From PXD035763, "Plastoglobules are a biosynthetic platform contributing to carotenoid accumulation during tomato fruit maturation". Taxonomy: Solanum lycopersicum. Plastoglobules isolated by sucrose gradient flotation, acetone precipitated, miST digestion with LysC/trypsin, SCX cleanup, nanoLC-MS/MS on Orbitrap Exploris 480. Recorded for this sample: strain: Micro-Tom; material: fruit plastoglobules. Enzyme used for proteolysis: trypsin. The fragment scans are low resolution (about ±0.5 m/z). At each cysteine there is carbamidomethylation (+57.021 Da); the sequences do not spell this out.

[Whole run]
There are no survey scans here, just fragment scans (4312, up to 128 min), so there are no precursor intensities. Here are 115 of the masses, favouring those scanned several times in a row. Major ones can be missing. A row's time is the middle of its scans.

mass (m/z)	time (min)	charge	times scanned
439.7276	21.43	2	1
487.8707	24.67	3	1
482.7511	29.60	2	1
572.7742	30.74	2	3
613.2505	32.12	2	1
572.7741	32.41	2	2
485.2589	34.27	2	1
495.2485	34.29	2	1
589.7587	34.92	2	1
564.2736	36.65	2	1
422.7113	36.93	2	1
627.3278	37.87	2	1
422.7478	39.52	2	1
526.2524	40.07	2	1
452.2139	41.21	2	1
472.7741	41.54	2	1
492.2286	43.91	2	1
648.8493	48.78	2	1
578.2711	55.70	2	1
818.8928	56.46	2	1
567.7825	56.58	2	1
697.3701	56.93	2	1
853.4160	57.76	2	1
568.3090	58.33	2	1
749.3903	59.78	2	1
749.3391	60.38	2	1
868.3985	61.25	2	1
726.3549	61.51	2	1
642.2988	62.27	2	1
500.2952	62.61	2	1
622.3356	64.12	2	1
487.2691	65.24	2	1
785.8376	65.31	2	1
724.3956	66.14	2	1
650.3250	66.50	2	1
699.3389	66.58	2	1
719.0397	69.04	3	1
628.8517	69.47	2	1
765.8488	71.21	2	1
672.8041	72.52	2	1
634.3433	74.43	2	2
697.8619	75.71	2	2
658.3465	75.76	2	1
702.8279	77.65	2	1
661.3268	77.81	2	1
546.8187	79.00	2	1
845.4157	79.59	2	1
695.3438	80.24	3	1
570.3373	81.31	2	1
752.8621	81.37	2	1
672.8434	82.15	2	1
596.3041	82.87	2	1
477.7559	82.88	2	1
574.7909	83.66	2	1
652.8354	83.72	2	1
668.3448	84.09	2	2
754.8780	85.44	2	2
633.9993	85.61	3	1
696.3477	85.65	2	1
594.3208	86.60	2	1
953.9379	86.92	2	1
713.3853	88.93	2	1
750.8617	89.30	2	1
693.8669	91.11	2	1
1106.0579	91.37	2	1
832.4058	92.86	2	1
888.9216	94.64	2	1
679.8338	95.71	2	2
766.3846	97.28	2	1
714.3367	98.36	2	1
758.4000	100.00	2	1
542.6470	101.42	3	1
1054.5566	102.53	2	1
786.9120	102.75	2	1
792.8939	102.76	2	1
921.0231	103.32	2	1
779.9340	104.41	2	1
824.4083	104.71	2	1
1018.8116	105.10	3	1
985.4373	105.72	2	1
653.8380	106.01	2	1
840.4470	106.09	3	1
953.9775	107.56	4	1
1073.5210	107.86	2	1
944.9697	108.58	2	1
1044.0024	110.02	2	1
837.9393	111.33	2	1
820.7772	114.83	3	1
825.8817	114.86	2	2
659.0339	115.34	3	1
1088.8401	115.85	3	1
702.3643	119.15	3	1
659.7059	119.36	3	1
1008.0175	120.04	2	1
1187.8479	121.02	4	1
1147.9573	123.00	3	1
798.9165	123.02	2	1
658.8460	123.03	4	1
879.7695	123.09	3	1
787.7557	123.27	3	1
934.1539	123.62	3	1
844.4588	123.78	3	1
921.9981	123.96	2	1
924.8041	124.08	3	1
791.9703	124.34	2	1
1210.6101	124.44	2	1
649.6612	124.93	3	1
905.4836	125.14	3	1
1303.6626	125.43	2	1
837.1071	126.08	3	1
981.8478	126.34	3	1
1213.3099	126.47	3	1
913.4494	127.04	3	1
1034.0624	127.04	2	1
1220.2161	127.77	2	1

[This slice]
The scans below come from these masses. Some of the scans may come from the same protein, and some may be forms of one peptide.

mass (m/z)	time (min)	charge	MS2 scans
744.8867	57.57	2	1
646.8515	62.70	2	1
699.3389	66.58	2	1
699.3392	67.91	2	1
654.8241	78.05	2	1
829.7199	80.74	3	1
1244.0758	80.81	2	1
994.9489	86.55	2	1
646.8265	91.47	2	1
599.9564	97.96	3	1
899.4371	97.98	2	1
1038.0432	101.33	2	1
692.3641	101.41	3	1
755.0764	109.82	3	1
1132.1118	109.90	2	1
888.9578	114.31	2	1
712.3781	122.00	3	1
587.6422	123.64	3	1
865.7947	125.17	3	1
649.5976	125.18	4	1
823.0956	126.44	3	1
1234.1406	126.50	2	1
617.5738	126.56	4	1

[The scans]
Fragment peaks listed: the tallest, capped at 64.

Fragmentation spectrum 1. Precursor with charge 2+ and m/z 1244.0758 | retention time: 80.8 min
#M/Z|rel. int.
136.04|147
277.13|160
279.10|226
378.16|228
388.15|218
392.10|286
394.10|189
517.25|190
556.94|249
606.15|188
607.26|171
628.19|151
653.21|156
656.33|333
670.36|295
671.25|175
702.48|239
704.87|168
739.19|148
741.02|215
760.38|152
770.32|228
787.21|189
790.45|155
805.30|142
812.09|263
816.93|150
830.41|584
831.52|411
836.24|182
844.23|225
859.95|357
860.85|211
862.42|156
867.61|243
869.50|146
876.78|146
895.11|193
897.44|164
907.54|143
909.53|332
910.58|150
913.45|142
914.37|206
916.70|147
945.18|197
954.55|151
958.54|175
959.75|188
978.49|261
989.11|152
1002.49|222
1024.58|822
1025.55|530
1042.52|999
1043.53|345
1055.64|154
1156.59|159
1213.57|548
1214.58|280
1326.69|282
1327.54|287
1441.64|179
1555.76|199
Peptide call: IYDYDVYNDLGNPDQGKENVR
Probability: 99%
Protein: Linoleate 9S-lipoxygenase A (LOX1.1, P38415)
Labelled peaks:
imm Y 136.04
b2 277.13
y3 388.15
b3 392.10
y4 517.25
b5 670.36
y6 702.48
y7 830.41
y15++ 859.95
y16++ 909.53
b7-H2O 914.37
y9 1042.52
y9 M+1 1043.53
y10 1156.59
y11 1213.57
y11 M+1 1214.58
y12 1326.69
y12 M+1 1327.54
y13 1441.64
y14 1555.76

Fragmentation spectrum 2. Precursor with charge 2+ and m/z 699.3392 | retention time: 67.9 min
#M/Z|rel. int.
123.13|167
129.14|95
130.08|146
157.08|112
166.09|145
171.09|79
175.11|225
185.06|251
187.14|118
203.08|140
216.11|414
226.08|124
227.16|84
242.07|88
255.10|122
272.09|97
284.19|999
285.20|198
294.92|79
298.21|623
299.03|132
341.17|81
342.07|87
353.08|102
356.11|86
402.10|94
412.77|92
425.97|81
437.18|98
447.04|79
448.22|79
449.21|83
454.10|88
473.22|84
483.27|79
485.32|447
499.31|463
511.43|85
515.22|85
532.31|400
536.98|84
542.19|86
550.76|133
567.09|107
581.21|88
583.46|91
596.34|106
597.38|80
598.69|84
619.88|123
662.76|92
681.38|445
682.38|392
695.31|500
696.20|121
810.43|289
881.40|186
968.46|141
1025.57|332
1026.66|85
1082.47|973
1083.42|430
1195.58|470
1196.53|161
Peptide call: TTLGGSADYPYPR
Probability: 99%
Protein: Linoleate 9S-lipoxygenase A (LOX1.1, P38415)
Labelled peaks:
y1-H2O 157.08
y1 or a2 175.11
b2-H2O 185.06
b2 203.08
y2-NH3 255.10
y2 272.09
b3-H2O 298.21
b6-H2O 499.31
y4-NH3 515.22
y4 532.31
y5 695.31
y5 M+1 696.20
y6 810.43
y7 881.40
y8 968.46
y9 1025.57
y9 M+1 1026.66
y10 1082.47
y10 M+1 1083.42
y11 1195.58
y11 M+1 1196.53

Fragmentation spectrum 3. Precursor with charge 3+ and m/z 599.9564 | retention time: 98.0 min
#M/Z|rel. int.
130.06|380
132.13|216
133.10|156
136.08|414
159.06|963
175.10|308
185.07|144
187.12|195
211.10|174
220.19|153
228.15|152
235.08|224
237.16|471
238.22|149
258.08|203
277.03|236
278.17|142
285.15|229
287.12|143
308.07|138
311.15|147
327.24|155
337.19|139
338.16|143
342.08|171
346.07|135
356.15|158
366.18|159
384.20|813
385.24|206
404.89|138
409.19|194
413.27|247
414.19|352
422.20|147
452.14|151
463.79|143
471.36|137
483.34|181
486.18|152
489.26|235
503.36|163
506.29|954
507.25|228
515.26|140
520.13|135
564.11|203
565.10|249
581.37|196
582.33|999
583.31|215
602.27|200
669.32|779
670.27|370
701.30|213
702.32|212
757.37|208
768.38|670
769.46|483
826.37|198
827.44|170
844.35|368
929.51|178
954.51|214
Peptide call: VHFVCNSWVYPSFR
Probability: 99%
Protein: Linoleate 9S-lipoxygenase A (LOX1.1, P38415)
Labelled peaks:
imm Y 136.08
imm W 159.06
y1 175.10
b2 237.16
a3 356.15
b3-H2O 366.18
b3 384.20
b3 M+1 385.24
y3 409.19
b4 483.34
y4-NH3 489.26
y4 506.29
y4 M+1 507.25
y5 669.32
y5 M+1 670.27
b6 757.37
y6 768.38
b7-H2O 826.37
b7 844.35
y7 954.51

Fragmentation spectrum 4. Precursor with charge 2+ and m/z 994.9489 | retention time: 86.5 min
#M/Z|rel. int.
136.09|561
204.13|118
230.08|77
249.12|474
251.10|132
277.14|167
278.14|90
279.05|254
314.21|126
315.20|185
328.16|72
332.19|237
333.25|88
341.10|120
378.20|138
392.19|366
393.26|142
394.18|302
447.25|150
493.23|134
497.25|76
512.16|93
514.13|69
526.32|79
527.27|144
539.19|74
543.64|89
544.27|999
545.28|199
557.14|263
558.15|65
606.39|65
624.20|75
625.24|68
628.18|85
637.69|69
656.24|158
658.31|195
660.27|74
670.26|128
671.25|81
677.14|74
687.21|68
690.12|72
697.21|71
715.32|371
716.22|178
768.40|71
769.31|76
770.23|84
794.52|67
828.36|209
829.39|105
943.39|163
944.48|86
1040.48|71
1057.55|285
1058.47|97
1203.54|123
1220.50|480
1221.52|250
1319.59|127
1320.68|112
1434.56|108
Compared with scan 1, this peptide measures about 498.25 Da lighter. Recurring here: scan 1's b2, b3 and b5. Moved by the same mass: scan 1's y6 to 204.13 (y2 here), y7 to 332.19 (y3 here), y9 to 544.27 (y5 here), y10 to 658.31 (y6 here), y11 to 715.32 (y7 here).
Peptide call: IYDYDVYNDLGNPDQGK
Probability: 99%
Protein: Linoleate 9S-lipoxygenase A (LOX1.1, P38415)
Labelled peaks:
imm Y 136.09
y2 204.13
a2 249.12
b2 277.14
y3-H2O 314.21
y3-NH3 315.20
y3 332.19
b3 392.19
y4 447.25
y5-H2O 526.32
a4 or y5-NH3 527.27
y5 544.27
y5 M+1 545.28
y6 658.31
y12++ 660.27
b5 670.26
y7-H2O 697.21
y7 715.32
y7 M+1 716.22
b6 769.31
y8 828.36
y8 M+1 829.39
y9 943.39
y9 M+1 944.48
y10-NH3 1040.48
y10 1057.55
y10 M+1 1058.47
y11-NH3 1203.54
y11 1220.50
y11 M+1 1221.52
y12 1319.59
y12 M+1 1320.68
y13 1434.56

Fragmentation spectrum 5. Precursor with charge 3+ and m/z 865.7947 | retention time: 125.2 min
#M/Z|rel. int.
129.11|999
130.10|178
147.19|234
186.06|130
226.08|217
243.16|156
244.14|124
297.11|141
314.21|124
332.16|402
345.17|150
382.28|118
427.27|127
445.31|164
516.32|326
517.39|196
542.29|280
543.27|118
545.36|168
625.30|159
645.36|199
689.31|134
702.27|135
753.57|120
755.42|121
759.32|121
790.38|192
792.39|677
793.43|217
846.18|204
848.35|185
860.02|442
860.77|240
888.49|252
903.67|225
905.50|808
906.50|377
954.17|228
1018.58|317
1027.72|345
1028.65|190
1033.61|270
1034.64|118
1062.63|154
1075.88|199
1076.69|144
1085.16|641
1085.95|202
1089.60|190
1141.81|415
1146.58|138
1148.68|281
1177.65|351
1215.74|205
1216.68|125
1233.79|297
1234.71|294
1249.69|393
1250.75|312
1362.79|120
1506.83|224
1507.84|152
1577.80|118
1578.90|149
Peptide call: KNALDFTDLAGSLTDKIFEALGQK
Probability: 99%
Protein: Linoleate 9S-lipoxygenase A (LOX1.1, P38415)
Labelled peaks:
y1-H2O 129.11
y1 147.19
b2-NH3 226.08
b2 243.16
b3 314.21
y3 332.16
b6++ 345.17
b4 427.27
y4 445.31
y5 516.32
b5 542.29
b5 M+1 543.27
b10++ 545.36
y11++ 625.30
y6 645.36
b6 689.31
b21+++ or y21-H2O+++ 755.42
b7 790.38
y7 792.39
y7 M+1 793.43
y16++ or b16++ 846.18
parent-H2O+++ 860.02
y8-NH3 or b8-NH3 888.49
y17++ 903.67
y8 905.50
y8 M+1 906.50
y18++ 954.17
b9 1018.58
y19++ 1027.72
y9 1033.61
y9 M+1 1034.64
y20++ 1085.16
b10 1089.60
y21++ 1141.81
b11 1146.58
y10 1148.68
y11 1249.69
y11 M+1 1250.75
y12 1362.79
y14 1506.83
y14 M+1 1507.84
y15 1577.80

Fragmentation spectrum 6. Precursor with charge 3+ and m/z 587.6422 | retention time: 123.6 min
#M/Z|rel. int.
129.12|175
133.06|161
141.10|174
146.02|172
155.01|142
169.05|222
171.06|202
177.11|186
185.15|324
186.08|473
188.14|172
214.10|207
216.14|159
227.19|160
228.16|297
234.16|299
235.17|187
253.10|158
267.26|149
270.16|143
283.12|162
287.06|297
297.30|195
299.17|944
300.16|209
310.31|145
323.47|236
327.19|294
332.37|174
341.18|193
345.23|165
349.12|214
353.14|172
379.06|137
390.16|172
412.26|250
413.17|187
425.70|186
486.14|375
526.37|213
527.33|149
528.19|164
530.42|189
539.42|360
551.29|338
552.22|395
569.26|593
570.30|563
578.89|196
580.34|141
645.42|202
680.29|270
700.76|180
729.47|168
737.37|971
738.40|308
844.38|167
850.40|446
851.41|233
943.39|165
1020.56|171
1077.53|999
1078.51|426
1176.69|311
Peptide call: (ac)-MLGQLVGGLIGGHHDSK
Probability: 99%
Protein: Linoleate 9S-lipoxygenase A (LOX1.1, P38415)
Labelled peaks:
y1-H2O 129.12
a1 146.02
y2-H2O 216.14
y2 234.16
b2 287.06
y3 349.12
y8++ 425.70
y4 486.14
y11++ 539.42
y13++ 645.42
y6 680.29
y7 737.37
y7 M+1 738.40
y8 850.40
y8 M+1 851.41
y10 1020.56
y11 1077.53
y11 M+1 1078.51
y12 1176.69

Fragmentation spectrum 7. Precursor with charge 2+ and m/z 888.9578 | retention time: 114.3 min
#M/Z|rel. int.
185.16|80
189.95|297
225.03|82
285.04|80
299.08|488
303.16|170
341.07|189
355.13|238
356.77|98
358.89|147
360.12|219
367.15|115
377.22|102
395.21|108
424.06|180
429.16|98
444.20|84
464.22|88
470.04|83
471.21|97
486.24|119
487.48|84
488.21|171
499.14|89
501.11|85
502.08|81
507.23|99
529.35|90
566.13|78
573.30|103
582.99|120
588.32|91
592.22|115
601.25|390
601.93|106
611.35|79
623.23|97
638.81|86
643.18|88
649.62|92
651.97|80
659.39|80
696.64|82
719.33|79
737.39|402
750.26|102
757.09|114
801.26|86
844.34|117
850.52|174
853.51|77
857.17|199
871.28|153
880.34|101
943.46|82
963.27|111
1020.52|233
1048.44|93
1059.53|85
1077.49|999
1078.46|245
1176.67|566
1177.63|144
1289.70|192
Compared with scan 6, the neutral mass is about 16.00 Da heavier. Recurring here: that scan's y4, y7, y8, y10, y11 and y12. Shifted by that mass: that scan's b2 to 303.16.
Peptide call: (ac)-M(ox)LGQLVGGLIGGHHDSK
Probability: 99%
Protein: Linoleate 9S-lipoxygenase A (LOX1.1, P38415)
Labelled peaks:
b1 189.95
b2-H2O 285.04
b2 303.16
b3 360.12
b4-NH3 471.21
y4 486.24
b4 488.21
a5 573.30
b5 601.25
y5 623.23
y7-H2O 719.33
y7 737.39
y8 850.52
y10 1020.52
y11-H2O 1059.53
y11 1077.49
y11 M+1 1078.46
y12 1176.67
y12 M+1 1177.63
y13 1289.70

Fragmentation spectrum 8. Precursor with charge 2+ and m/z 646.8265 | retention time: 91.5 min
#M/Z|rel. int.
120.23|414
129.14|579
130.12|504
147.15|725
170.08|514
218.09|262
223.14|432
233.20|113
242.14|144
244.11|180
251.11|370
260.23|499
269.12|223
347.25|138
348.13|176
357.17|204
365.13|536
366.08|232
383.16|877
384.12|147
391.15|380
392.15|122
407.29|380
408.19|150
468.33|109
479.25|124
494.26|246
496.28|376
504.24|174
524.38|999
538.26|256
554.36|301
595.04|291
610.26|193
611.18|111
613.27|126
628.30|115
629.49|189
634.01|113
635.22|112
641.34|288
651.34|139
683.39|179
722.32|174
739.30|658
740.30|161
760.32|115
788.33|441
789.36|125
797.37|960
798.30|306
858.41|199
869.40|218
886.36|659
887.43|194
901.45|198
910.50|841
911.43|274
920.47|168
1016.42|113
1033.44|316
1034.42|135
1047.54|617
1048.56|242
Peptide call: NMHINEFFLK
Probability: 99%
Protein: Linoleate 9S-lipoxygenase A (LOX1.1, P38415)
Labelled peaks:
imm F 120.23
y1-H2O 129.14
y1 147.15
a2 218.09
y2-H2O 242.14
y2 260.23
b3-H2O 365.13
b3 383.16
b3 M+1 384.12
y3 407.29
a4 468.33
b4-NH3 479.25
b4 496.28
y8++ 524.38
y4 554.36
b5 610.26
y5 683.39
b6-NH3 722.32
b6 739.30
b6 M+1 740.30
y6 797.37
y6 M+1 798.30
a7 858.41
b7-NH3 869.40
b7 886.36
b7 M+1 887.43
y7 910.50
y7 M+1 911.43
b8-NH3 1016.42
b8 1033.44
b8 M+1 1034.42
y8 1047.54
y8 M+1 1048.56

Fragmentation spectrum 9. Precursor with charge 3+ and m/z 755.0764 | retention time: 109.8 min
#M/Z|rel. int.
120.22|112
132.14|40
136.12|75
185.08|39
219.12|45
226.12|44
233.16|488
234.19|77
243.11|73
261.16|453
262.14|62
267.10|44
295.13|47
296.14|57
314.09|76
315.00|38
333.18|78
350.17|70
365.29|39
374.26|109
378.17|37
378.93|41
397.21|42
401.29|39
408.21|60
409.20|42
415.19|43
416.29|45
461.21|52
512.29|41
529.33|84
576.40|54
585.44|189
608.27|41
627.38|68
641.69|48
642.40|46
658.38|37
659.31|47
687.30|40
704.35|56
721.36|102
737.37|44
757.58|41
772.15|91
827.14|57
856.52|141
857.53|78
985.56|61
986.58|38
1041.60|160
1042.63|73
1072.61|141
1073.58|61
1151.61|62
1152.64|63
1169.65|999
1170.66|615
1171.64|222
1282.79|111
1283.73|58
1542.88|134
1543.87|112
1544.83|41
Peptide call: IFFANQPYLPSETPELLRK
Probability: 99%
Protein: Linoleate 9S-lipoxygenase A (LOX1.1, P38415)
Labelled peaks:
imm F 120.22
imm Y 136.12
a2 233.16
b2-H2O 243.11
b2 261.16
b3 408.21
y3 416.29
b4-H2O 461.21
y4-NH3 512.29
y4 529.33
y10++ 585.44
y5 658.38
b6 721.36
y6-H2O 737.37
y13++ 772.15
y7 856.52
y7 M+1 857.53
y8 985.56
y8 M+1 986.58
y9 1072.61
y9 M+1 1073.58
y10-H2O 1151.61
y10-NH3 1152.64
y10 1169.65
y10 M+1 1170.66
y11 1282.79
y11 M+1 1283.73
y13 1542.88
y13 M+1 1543.87

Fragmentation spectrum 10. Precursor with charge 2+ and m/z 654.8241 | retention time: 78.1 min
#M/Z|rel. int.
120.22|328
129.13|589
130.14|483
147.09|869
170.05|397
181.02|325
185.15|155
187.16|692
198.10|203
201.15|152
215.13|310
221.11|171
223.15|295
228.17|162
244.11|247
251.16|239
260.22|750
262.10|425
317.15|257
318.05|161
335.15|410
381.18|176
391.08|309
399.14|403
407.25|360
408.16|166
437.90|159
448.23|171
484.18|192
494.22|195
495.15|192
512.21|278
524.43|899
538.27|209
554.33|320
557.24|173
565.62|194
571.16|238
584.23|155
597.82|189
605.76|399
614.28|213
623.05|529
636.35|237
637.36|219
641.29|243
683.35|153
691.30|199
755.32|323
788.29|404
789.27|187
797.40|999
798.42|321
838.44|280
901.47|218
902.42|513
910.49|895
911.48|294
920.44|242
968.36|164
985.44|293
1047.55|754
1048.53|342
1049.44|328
Against scan 8, the neutral mass is about 16.00 Da heavier. Shared peaks include scan 8's y2, y3, y4, y5, y6, y7, y8 and y8++. Moved by the same mass: that scan's b3 to 399.14, b4 to 512.21, b6 to 755.32, b7 to 902.42.
Peptide call: NM(ox)HINEFFLK
Probability: 99%
Protein: Linoleate 9S-lipoxygenase A (LOX1.1, P38415)
Labelled peaks:
imm F 120.22
y1-H2O 129.13
y1 147.09
b2-H2O 244.11
y2 260.22
b2 262.10
b3-H2O 381.18
b3 399.14
y3 407.25
a4 484.18
b4-H2O 494.22
b4 512.21
y8++ 524.43
y4 554.33
y9++ 597.82
y5 683.35
b6 755.32
y6 797.40
y6 M+1 798.42
b7 902.42
y7 910.49
y7 M+1 911.48
y8 1047.55
y8 M+1 1048.53

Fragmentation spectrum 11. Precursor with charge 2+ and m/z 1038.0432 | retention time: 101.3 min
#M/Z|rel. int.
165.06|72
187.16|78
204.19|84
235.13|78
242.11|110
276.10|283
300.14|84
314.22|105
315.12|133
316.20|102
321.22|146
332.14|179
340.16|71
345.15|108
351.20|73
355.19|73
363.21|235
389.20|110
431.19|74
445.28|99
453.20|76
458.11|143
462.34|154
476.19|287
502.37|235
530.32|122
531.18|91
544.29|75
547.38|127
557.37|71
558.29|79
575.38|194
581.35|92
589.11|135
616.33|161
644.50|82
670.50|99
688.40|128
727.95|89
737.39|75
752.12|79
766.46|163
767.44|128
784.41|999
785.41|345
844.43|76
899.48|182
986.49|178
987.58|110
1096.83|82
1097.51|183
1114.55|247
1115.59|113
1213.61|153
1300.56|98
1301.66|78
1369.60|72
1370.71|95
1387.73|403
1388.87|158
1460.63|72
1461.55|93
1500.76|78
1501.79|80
Peptide call: VSFQLISSVQSDPANGLQGK
Probability: 99%
Protein: Linoleate 9S-lipoxygenase A (LOX1.1, P38415)
Labelled peaks:
y2 204.19
y3-H2O 314.22
y3-NH3 315.12
y3 332.14
y4 445.28
b4 462.34
y5 502.37
a5 547.38
b5-H2O 557.37
b5-NH3 558.29
b5 575.38
y6 616.33
b6-H2O or y7-NH3 670.50
b6 688.40
y8-H2O 766.46
y8 784.41
y8 M+1 785.41
b8-H2O 844.43
y9 899.48
y10 986.49
y10 M+1 987.58
y11-NH3 1097.51
y11 1114.55
y11 M+1 1115.59
y12 1213.61
y13 1300.56
y13 M+1 1301.66
y14-H2O 1369.60
b13-H2O 1370.71
y14 1387.73
y14 M+1 1388.87
y15 1500.76
y15 M+1 1501.79

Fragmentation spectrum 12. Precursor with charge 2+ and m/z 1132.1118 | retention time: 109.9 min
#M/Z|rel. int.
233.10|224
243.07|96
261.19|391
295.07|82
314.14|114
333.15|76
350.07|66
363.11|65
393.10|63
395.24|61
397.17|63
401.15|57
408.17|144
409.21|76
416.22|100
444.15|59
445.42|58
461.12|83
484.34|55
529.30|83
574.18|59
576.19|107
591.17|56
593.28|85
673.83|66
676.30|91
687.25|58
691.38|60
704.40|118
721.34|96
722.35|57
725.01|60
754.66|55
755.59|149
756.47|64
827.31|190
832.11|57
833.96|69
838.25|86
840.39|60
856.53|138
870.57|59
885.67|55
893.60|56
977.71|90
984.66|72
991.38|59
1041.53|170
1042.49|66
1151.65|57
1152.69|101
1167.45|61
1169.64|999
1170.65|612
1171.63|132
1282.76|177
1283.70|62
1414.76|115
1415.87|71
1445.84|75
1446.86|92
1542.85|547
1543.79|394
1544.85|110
The same neutral mass as scan 9, at another charge and at about the same time. The peaks in common include scan 9's b3, b6, y3, y4, y7, y10, y11 and y13.
Peptide call: IFFANQPYLPSETPELLRK
Probability: 99%
Protein: Linoleate 9S-lipoxygenase A (LOX1.1, P38415)
Labelled peaks:
a2 233.10
b2-H2O 243.07
b2 261.19
b3 408.17
y3 416.22
b4-H2O 461.12
y4 529.30
b5-NH3 576.19
b5 593.28
b6-NH3 704.40
b6 721.34
b6 M+1 722.35
y6 755.59
y6 M+1 756.47
y7 856.53
y10-H2O 1151.65
y10-NH3 1152.69
y10 1169.64
y10 M+1 1170.65
y11 1282.76
y11 M+1 1283.70
y12 1445.84
y13 1542.85
y13 M+1 1543.79

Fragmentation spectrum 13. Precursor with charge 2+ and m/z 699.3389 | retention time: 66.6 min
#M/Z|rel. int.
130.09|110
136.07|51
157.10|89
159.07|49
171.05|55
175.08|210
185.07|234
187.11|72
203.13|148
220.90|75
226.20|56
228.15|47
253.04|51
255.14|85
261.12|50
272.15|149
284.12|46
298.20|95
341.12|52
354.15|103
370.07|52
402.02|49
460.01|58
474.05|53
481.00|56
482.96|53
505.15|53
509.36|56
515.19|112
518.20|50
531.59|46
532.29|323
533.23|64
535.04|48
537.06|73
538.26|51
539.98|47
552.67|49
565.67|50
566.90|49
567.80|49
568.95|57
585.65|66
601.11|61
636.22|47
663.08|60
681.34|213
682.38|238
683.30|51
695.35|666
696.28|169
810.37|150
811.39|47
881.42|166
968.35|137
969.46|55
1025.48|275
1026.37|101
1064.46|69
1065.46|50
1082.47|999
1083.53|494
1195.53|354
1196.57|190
The same precursor as scan 2. The peaks in common include that scan's y4, y5, y6, y7, y8, y9, y10 and y11.
Peptide call: TTLGGSADYPYPR
Probability: 99%
Protein: Linoleate 9S-lipoxygenase A (LOX1.1, P38415)
Labelled peaks:
imm Y 136.07
y1-H2O 157.10
y1 or a2 175.08
b2-H2O 185.07
b2 203.13
y2-NH3 255.14
y2 272.15
b3-H2O 298.20
y4-NH3 515.19
y4 532.29
y4 M+1 533.23
y5 695.35
y5 M+1 696.28
y6 810.37
y6 M+1 811.39
y7 881.42
y8 968.35
y8 M+1 969.46
y9 1025.48
y9 M+1 1026.37
y10-H2O 1064.46
y10 1082.47
y10 M+1 1083.53
y11 1195.53
y11 M+1 1196.57

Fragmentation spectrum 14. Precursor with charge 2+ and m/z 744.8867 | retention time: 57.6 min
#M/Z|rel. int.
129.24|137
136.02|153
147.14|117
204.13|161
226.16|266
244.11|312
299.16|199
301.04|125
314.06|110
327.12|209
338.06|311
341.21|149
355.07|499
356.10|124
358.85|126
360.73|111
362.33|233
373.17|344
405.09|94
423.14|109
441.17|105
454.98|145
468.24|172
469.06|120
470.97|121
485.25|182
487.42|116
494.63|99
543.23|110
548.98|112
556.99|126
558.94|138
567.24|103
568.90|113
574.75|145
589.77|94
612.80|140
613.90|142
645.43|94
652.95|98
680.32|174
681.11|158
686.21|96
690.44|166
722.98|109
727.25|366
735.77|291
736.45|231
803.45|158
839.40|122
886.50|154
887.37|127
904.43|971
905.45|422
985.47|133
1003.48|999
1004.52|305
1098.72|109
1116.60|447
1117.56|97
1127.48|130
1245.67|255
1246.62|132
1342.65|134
Peptide call: ENELVTLRGDGTGK
Probability: 99%
Protein: Linoleate 9S-lipoxygenase A (LOX1.1, P38415)
Labelled peaks:
y1 147.14
y2 204.13
b2-H2O 226.16
b2 244.11
b3-H2O 355.07
y4 362.33
b3 373.17
b4-H2O 468.24
y11++ 558.94
b5-H2O 567.24
y13++ 680.32
b6 686.21
y7 690.44
parent-H2O++ 735.77
y8 803.45
y9-H2O 886.50
y9 904.43
y9 M+1 905.45
y10 1003.48
y10 M+1 1004.52
y11 1116.60
y11 M+1 1117.56
b10 1127.48
y12 1245.67
y12 M+1 1246.62
b13 1342.65

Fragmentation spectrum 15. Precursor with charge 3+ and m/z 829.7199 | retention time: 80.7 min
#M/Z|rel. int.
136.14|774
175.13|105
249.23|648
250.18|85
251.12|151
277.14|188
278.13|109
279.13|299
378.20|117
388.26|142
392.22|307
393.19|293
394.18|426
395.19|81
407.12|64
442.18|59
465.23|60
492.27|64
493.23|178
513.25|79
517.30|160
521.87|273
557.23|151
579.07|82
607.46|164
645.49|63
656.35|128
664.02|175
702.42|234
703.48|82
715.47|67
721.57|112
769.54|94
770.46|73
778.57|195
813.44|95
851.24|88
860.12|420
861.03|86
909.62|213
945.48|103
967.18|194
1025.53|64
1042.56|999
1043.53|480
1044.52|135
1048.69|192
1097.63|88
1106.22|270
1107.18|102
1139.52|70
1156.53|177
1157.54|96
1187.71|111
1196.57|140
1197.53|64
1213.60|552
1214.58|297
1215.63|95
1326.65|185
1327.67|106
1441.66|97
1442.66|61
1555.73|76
The same neutral mass as scan 1, in a different charge state and at about the same time. Recurring here: scan 1's y9, y10, y11, y12, y13, y14, y15++ and y16++.
Peptide call: IYDYDVYNDLGNPDQGKENVR
Probability: 99%
Protein: Linoleate 9S-lipoxygenase A (LOX1.1, P38415)
Labelled peaks:
imm Y 136.14
y1 175.13
a2 249.23
b2 277.14
y3 388.26
b3 392.22
y4 517.30
y9++ 521.87
y10++ 579.07
y11++ 607.46
y5 645.49
y12++ 664.02
y6 702.42
y6 M+1 703.48
y13++ 721.57
y14-H2O++ or b6 769.54
y14++ 778.57
y7-NH3 813.44
y15++ 860.12
y16++ 909.62
y8 945.48
y17++ 967.18
y9-NH3 1025.53
y9 1042.56
y9 M+1 1043.53
y18++ 1048.69
y19++ 1106.22
y10-NH3 1139.52
y10 1156.53
y10 M+1 1157.54
y20++ 1187.71
y11-NH3 1196.57
y11-NH3 M+1 1197.53
y11 1213.60
y11 M+1 1214.58
y12 1326.65
y12 M+1 1327.67
y13 1441.66
y13 M+1 1442.66
y14 1555.73

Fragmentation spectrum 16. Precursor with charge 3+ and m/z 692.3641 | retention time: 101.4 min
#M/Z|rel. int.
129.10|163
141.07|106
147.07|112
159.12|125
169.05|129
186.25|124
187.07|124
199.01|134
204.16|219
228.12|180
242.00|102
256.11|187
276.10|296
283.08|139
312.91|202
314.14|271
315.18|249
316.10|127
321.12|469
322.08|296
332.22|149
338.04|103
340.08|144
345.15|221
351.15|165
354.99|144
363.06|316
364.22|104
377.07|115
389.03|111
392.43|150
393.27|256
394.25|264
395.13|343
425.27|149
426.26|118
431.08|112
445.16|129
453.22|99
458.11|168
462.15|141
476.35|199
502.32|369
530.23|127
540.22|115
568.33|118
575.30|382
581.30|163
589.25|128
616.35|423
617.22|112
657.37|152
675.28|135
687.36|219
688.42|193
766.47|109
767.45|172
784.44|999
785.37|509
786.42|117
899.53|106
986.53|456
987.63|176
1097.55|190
The same neutral mass as scan 11, in a different charge state and at about the same time. Shared peaks include scan 11's b5, y2, y3, y5, y6, y8, y9 and y10.
Peptide call: VSFQLISSVQSDPANGLQGK
Probability: 99%
Protein: Linoleate 9S-lipoxygenase A (LOX1.1, P38415)
Labelled peaks:
y1-H2O 129.10
y1 147.07
a2 159.12
y2 204.16
y3 332.22
y4 or b4-NH3 445.16
b4 462.15
y5 502.32
b5 575.30
y6 616.35
y6 M+1 617.22
y7 687.36
y8-H2O 766.47
y8-NH3 767.45
y8 784.44
y8 M+1 785.37
y9 899.53
y10 986.53
y10 M+1 987.63
y11-NH3 1097.55

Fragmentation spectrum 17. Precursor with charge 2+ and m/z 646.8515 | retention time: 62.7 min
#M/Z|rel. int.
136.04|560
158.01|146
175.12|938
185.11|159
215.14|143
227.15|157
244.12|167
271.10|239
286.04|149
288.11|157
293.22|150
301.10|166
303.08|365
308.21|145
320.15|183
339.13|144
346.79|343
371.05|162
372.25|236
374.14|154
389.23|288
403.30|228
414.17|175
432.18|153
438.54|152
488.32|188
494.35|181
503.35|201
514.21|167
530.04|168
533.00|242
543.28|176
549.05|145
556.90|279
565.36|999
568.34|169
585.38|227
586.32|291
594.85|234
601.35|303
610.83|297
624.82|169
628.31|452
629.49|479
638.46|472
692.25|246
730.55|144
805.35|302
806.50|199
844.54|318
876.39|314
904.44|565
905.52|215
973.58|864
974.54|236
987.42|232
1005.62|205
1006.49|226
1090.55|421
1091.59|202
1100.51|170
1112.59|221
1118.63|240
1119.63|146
Peptide call: YRENELVTLR
Probability: 99%
Protein: Linoleate 9S-lipoxygenase A (LOX1.1, P38415)
Labelled peaks:
y1 175.12
y2 288.11
b2-NH3 303.08
b2 320.15
b5++ 346.79
y3-NH3 372.25
y3 389.23
b6++ 403.30
b3-NH3 432.18
y4 488.32
b8++ 503.35
y9++ 565.36
y5 601.35
b5 692.25
y6 730.55
b6 805.35
b6 M+1 806.50
y7 844.54
b7 904.44
b7 M+1 905.52
y8 973.58
y8 M+1 974.54
b8-H2O 987.42
b8 1005.62
b9-H2O 1100.51
y9-NH3 1112.59
b9 1118.63
b9 M+1 1119.63

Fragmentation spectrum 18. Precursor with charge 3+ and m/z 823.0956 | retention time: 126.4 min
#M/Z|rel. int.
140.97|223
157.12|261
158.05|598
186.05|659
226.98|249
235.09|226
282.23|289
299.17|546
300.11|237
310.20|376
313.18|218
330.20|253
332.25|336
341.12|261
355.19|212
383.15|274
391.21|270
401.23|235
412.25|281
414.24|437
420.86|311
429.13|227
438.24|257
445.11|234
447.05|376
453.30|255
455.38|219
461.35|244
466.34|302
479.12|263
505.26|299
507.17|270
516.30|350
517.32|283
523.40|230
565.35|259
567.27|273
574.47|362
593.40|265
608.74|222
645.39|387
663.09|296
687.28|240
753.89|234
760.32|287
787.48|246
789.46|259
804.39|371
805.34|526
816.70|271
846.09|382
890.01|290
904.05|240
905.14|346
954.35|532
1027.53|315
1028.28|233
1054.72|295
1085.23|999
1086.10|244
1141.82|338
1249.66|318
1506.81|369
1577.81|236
Relative to scan 5, this peptide measures about 128.10 Da lighter. Recurring here: that scan's y6, y11, y14, y15, y18++, y19++, y20++ and y21++. Moved by the same mass: that scan's b3 to 186.05 (b2 here), b4 to 299.17 (b3 here), b5 to 414.24 (b4 here).
Peptide call: NALDFTDLAGSLTDKIFEALGQK
Probability: 99%
Protein: Linoleate 9S-lipoxygenase A (LOX1.1, P38415)
Labelled peaks:
a2 158.05
b2 186.05
b3-NH3 282.23
b3 299.17
y3 332.25
b4 414.24
y8++ 453.30
y5 516.30
y6 645.39
y14++ 753.89
b7-NH3 760.32
y15++ 789.46
y16++ 846.09
y18++ 954.35
y19++ 1027.53
y20++ 1085.23
y21++ 1141.82
y11 1249.66
y14 1506.81
y15 1577.81

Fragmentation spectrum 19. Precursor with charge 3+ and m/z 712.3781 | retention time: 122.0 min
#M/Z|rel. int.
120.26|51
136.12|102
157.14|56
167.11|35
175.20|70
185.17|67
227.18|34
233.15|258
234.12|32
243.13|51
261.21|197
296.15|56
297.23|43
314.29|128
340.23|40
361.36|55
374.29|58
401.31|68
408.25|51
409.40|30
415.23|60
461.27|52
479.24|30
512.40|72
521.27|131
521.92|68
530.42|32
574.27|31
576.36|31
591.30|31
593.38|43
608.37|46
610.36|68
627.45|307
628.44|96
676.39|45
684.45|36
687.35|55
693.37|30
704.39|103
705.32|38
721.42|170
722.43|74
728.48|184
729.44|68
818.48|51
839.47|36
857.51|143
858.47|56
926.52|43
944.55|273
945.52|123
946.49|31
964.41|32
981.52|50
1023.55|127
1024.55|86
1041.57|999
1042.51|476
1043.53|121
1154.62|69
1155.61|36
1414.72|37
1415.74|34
Compared with scan 9, this peptide measures about 128.09 Da lighter. Shared peaks include scan 9's b2, b3 and b6. Shifted by that mass: scan 9's y4 to 401.31 (y3 here), y5 to 530.42 (y4 here), y7 to 728.48 (y6 here), y8 to 857.51 (y7 here), y9 to 944.55 (y8 here).
Peptide call: IFFANQPYLPSETPELLR
Probability: 99%
Protein: Linoleate 9S-lipoxygenase A (LOX1.1, P38415)
Labelled peaks:
imm F 120.26
imm Y 136.12
y1-H2O 157.14
y1 175.20
a2 233.15
b2-H2O 243.13
b2 261.21
y5++ 314.29
y3 401.31
b3 408.25
b4-H2O 461.27
b4 479.24
y9++ 521.27
y4 530.42
b5-NH3 576.36
b5 593.38
y5-NH3 610.36
y5 627.45
y5 M+1 628.44
a6 693.37
b12++ or b6-NH3 704.39
b6 721.42
b6 M+1 722.43
y6 728.48
y6 M+1 729.44
b7 818.48
y7-H2O 839.47
y7 857.51
y7 M+1 858.47
y8-H2O 926.52
y8 944.55
y8 M+1 945.52
b8-NH3 964.41
b8 981.52
y9-H2O 1023.55
y9-H2O M+1 1024.55
y9 1041.57
y9 M+1 1042.51
y10 1154.62
y10 M+1 1155.61
y12 1414.72
y12 M+1 1415.74

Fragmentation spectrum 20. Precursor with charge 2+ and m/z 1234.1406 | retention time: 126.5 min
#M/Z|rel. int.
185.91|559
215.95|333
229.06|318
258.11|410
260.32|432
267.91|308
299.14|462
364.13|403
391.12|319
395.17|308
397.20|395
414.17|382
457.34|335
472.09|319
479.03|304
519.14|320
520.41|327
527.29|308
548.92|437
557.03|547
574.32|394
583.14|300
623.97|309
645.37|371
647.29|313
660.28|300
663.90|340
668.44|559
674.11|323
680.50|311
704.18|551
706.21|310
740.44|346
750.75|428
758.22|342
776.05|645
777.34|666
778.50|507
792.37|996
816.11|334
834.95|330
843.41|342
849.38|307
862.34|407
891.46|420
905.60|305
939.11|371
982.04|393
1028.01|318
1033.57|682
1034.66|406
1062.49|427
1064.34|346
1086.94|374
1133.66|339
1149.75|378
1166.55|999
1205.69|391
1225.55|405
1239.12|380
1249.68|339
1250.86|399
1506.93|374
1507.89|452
The same neutral mass as scan 18, at another charge and at about the same time. Recurring here: scan 18's b2, b3, b4, y6, y11 and y14.
Peptide call: NALDFTDLAGSLTDKIFEALGQK
Probability: 90%
Protein: Linoleate 9S-lipoxygenase A (LOX1.1, P38415)
Labelled peaks:
b2 185.91
b3 299.14
b4 414.17
y6 645.37
b7 777.34
y7 792.37
y8 905.60
y9 1033.57
y9 M+1 1034.66
y11 1249.68
y14 1506.93

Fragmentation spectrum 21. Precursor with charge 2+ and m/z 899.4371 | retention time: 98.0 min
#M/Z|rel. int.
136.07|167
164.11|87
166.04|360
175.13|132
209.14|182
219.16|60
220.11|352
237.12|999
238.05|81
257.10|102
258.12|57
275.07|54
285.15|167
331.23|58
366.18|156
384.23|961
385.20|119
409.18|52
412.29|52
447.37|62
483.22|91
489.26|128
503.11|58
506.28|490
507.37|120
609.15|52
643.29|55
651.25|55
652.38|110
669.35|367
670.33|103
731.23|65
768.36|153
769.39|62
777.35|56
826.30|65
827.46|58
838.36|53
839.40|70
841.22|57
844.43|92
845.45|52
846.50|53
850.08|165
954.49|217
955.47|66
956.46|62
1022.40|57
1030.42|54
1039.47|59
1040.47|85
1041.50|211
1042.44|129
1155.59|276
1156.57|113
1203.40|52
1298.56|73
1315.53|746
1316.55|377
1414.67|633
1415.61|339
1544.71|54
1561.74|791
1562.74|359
Same neutral mass as scan 3, in a different charge state and at about the same time. Recurring here: scan 3's b4, b7, y1, y3, y4, y5, y6 and y7.
Peptide call: VHFVCNSWVYPSFR
Probability: 90%
Protein: Linoleate 9S-lipoxygenase A (LOX1.1, P38415)
Labelled peaks:
imm Y 136.07
y1 175.13
a2 209.14
b2-H2O 219.16
b2 237.12
b3-H2O 366.18
b3 384.23
b3 M+1 385.20
y3 409.18
b4 483.22
y4-NH3 489.26
y4 506.28
y4 M+1 507.37
b5 643.29
y5-H2O 651.25
y5-NH3 652.38
y5 669.35
y5 M+1 670.33
y6 768.36
y6 M+1 769.39
b7-H2O 826.30
b7 844.43
b7 M+1 845.45
y13++ 850.08
y7 954.49
y7 M+1 955.47
b8 1030.42
y8 1041.50
y8 M+1 1042.44
y9 1155.59
y9 M+1 1156.57
y10-NH3 1298.56
y10 1315.53
y10 M+1 1316.55
y11 1414.67
y11 M+1 1415.61
y12-NH3 1544.71
y12 1561.74
y12 M+1 1562.74

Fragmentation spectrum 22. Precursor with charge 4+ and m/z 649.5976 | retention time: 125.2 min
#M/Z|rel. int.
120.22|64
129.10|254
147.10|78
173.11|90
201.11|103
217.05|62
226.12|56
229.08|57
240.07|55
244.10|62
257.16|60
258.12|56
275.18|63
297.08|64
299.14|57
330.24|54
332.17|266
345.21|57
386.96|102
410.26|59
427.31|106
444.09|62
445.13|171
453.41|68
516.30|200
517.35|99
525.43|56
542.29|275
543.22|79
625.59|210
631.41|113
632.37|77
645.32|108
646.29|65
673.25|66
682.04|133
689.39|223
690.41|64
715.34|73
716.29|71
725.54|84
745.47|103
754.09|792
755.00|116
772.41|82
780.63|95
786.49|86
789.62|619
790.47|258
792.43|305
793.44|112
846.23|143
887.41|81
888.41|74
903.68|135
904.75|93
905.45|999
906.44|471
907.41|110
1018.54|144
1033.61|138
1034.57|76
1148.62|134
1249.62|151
Same neutral mass as scan 5, at another charge and at about the same time. Recurring here: that scan's y5, y6, y7, y9, y10, y11, y11++ and y17++.
Peptide call: KNALDFTDLAGSLTDKIFEALGQK
Probability: 99%
Protein: Linoleate 9S-lipoxygenase A (LOX1.1, P38415)
Labelled peaks:
imm F 120.22
y1-H2O 129.10
y1 147.10
b2-NH3 226.12
y2-H2O 257.16
y2 275.18
b3-NH3 297.08
y3 332.17
b6++ 345.21
b4-NH3 410.26
b4 427.31
y4 445.13
y5 516.30
b5 542.29
b5 M+1 543.22
y11++ 625.59
y6 645.32
y12++ 682.04
b6 689.39
b6 M+1 690.41
b14-H2O++ 715.34
y13++ 725.54
y14++ 754.09
b7-H2O 772.41
y15-H2O++ 780.63
y15++ 789.62
y7 792.43
y7 M+1 793.44
y16++ or b16++ 846.23
b8-H2O or y8-H2O 887.41
y17++ 903.68
y8 or b8 905.45
b9 1018.54
y9 1033.61
y9 M+1 1034.57
y10 1148.62
y11 1249.62

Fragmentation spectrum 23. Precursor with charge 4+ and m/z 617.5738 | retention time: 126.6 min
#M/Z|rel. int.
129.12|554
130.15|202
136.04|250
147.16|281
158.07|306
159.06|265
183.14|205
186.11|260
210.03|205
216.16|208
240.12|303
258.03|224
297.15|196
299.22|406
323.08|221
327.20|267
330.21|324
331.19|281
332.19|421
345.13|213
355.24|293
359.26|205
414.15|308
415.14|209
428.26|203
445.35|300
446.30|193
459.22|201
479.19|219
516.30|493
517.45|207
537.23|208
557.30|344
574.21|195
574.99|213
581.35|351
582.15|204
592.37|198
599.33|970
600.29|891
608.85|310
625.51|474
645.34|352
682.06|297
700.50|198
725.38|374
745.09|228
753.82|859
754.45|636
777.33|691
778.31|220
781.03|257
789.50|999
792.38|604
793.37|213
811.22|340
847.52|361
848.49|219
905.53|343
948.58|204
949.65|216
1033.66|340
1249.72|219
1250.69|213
The same neutral mass as scan 20, in a different charge state and at about the same time. Shared peaks include scan 20's b3, b4, b7, y6, y7, y8, y9 and y11.
Peptide call: NALDFTDLAGSLTDKIFEALGQK
Probability: 99%
Protein: Linoleate 9S-lipoxygenase A (LOX1.1, P38415)
Labelled peaks:
y1-H2O 129.12
y1 147.16
a2 158.07
b2 186.11
b3 299.22
y3 332.19
b4 414.15
y4-NH3 428.26
y4 445.35
y5 516.30
y5 M+1 517.45
y10++ 574.99
y11++ 625.51
y6 645.34
y12++ 682.06
y13++ 725.38
y14-H2O++ 745.09
y14++ 753.82
b7 777.33
b7 M+1 778.31
y15++ 789.50
y7 792.38
y7 M+1 793.37
y8 905.53
y9 1033.66
y11 1249.72
y11 M+1 1250.69

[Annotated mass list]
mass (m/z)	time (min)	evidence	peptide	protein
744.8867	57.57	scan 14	ENELVTLRGDGTGK	LOX1.1
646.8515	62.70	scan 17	YRENELVTLR	LOX1.1
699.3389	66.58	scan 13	TTLGGSADYPYPR	LOX1.1
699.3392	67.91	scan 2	TTLGGSADYPYPR	LOX1.1
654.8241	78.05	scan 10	NM(ox)HINEFFLK	LOX1.1
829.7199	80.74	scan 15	IYDYDVYNDLGNPDQGKENVR	LOX1.1
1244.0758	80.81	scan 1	IYDYDVYNDLGNPDQGKENVR	LOX1.1
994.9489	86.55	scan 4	IYDYDVYNDLGNPDQGK	LOX1.1
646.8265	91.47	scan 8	NMHINEFFLK	LOX1.1
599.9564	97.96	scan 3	VHFVCNSWVYPSFR	LOX1.1
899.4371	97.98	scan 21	VHFVCNSWVYPSFR	LOX1.1
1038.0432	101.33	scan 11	VSFQLISSVQSDPANGLQGK	LOX1.1
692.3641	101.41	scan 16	VSFQLISSVQSDPANGLQGK	LOX1.1
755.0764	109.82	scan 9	IFFANQPYLPSETPELLRK	LOX1.1
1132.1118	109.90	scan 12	IFFANQPYLPSETPELLRK	LOX1.1
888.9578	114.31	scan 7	(ac)-M(ox)LGQLVGGLIGGHHDSK	LOX1.1
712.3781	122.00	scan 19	IFFANQPYLPSETPELLR	LOX1.1
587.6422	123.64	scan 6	(ac)-MLGQLVGGLIGGHHDSK	LOX1.1
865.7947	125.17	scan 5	KNALDFTDLAGSLTDKIFEALGQK	LOX1.1
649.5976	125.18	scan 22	KNALDFTDLAGSLTDKIFEALGQK	LOX1.1
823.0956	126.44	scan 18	NALDFTDLAGSLTDKIFEALGQK	LOX1.1
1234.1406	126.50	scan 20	NALDFTDLAGSLTDKIFEALGQK	LOX1.1
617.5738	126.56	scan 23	NALDFTDLAGSLTDKIFEALGQK	LOX1.1

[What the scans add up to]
- Scans 1, 2, 3, 4, 5, 6, 7, 8, 9, 10, 11, 12, 13, 14, 15, 16, 17, 18, 19, 20, 21, 22 and 23: 13 peptides of Linoleate 9S-lipoxygenase A (LOX1.1, P38415). These scans cover residues 1-17, 28-71, 115-124, 137-150, 156-190 and 197-230 of its 860 residues.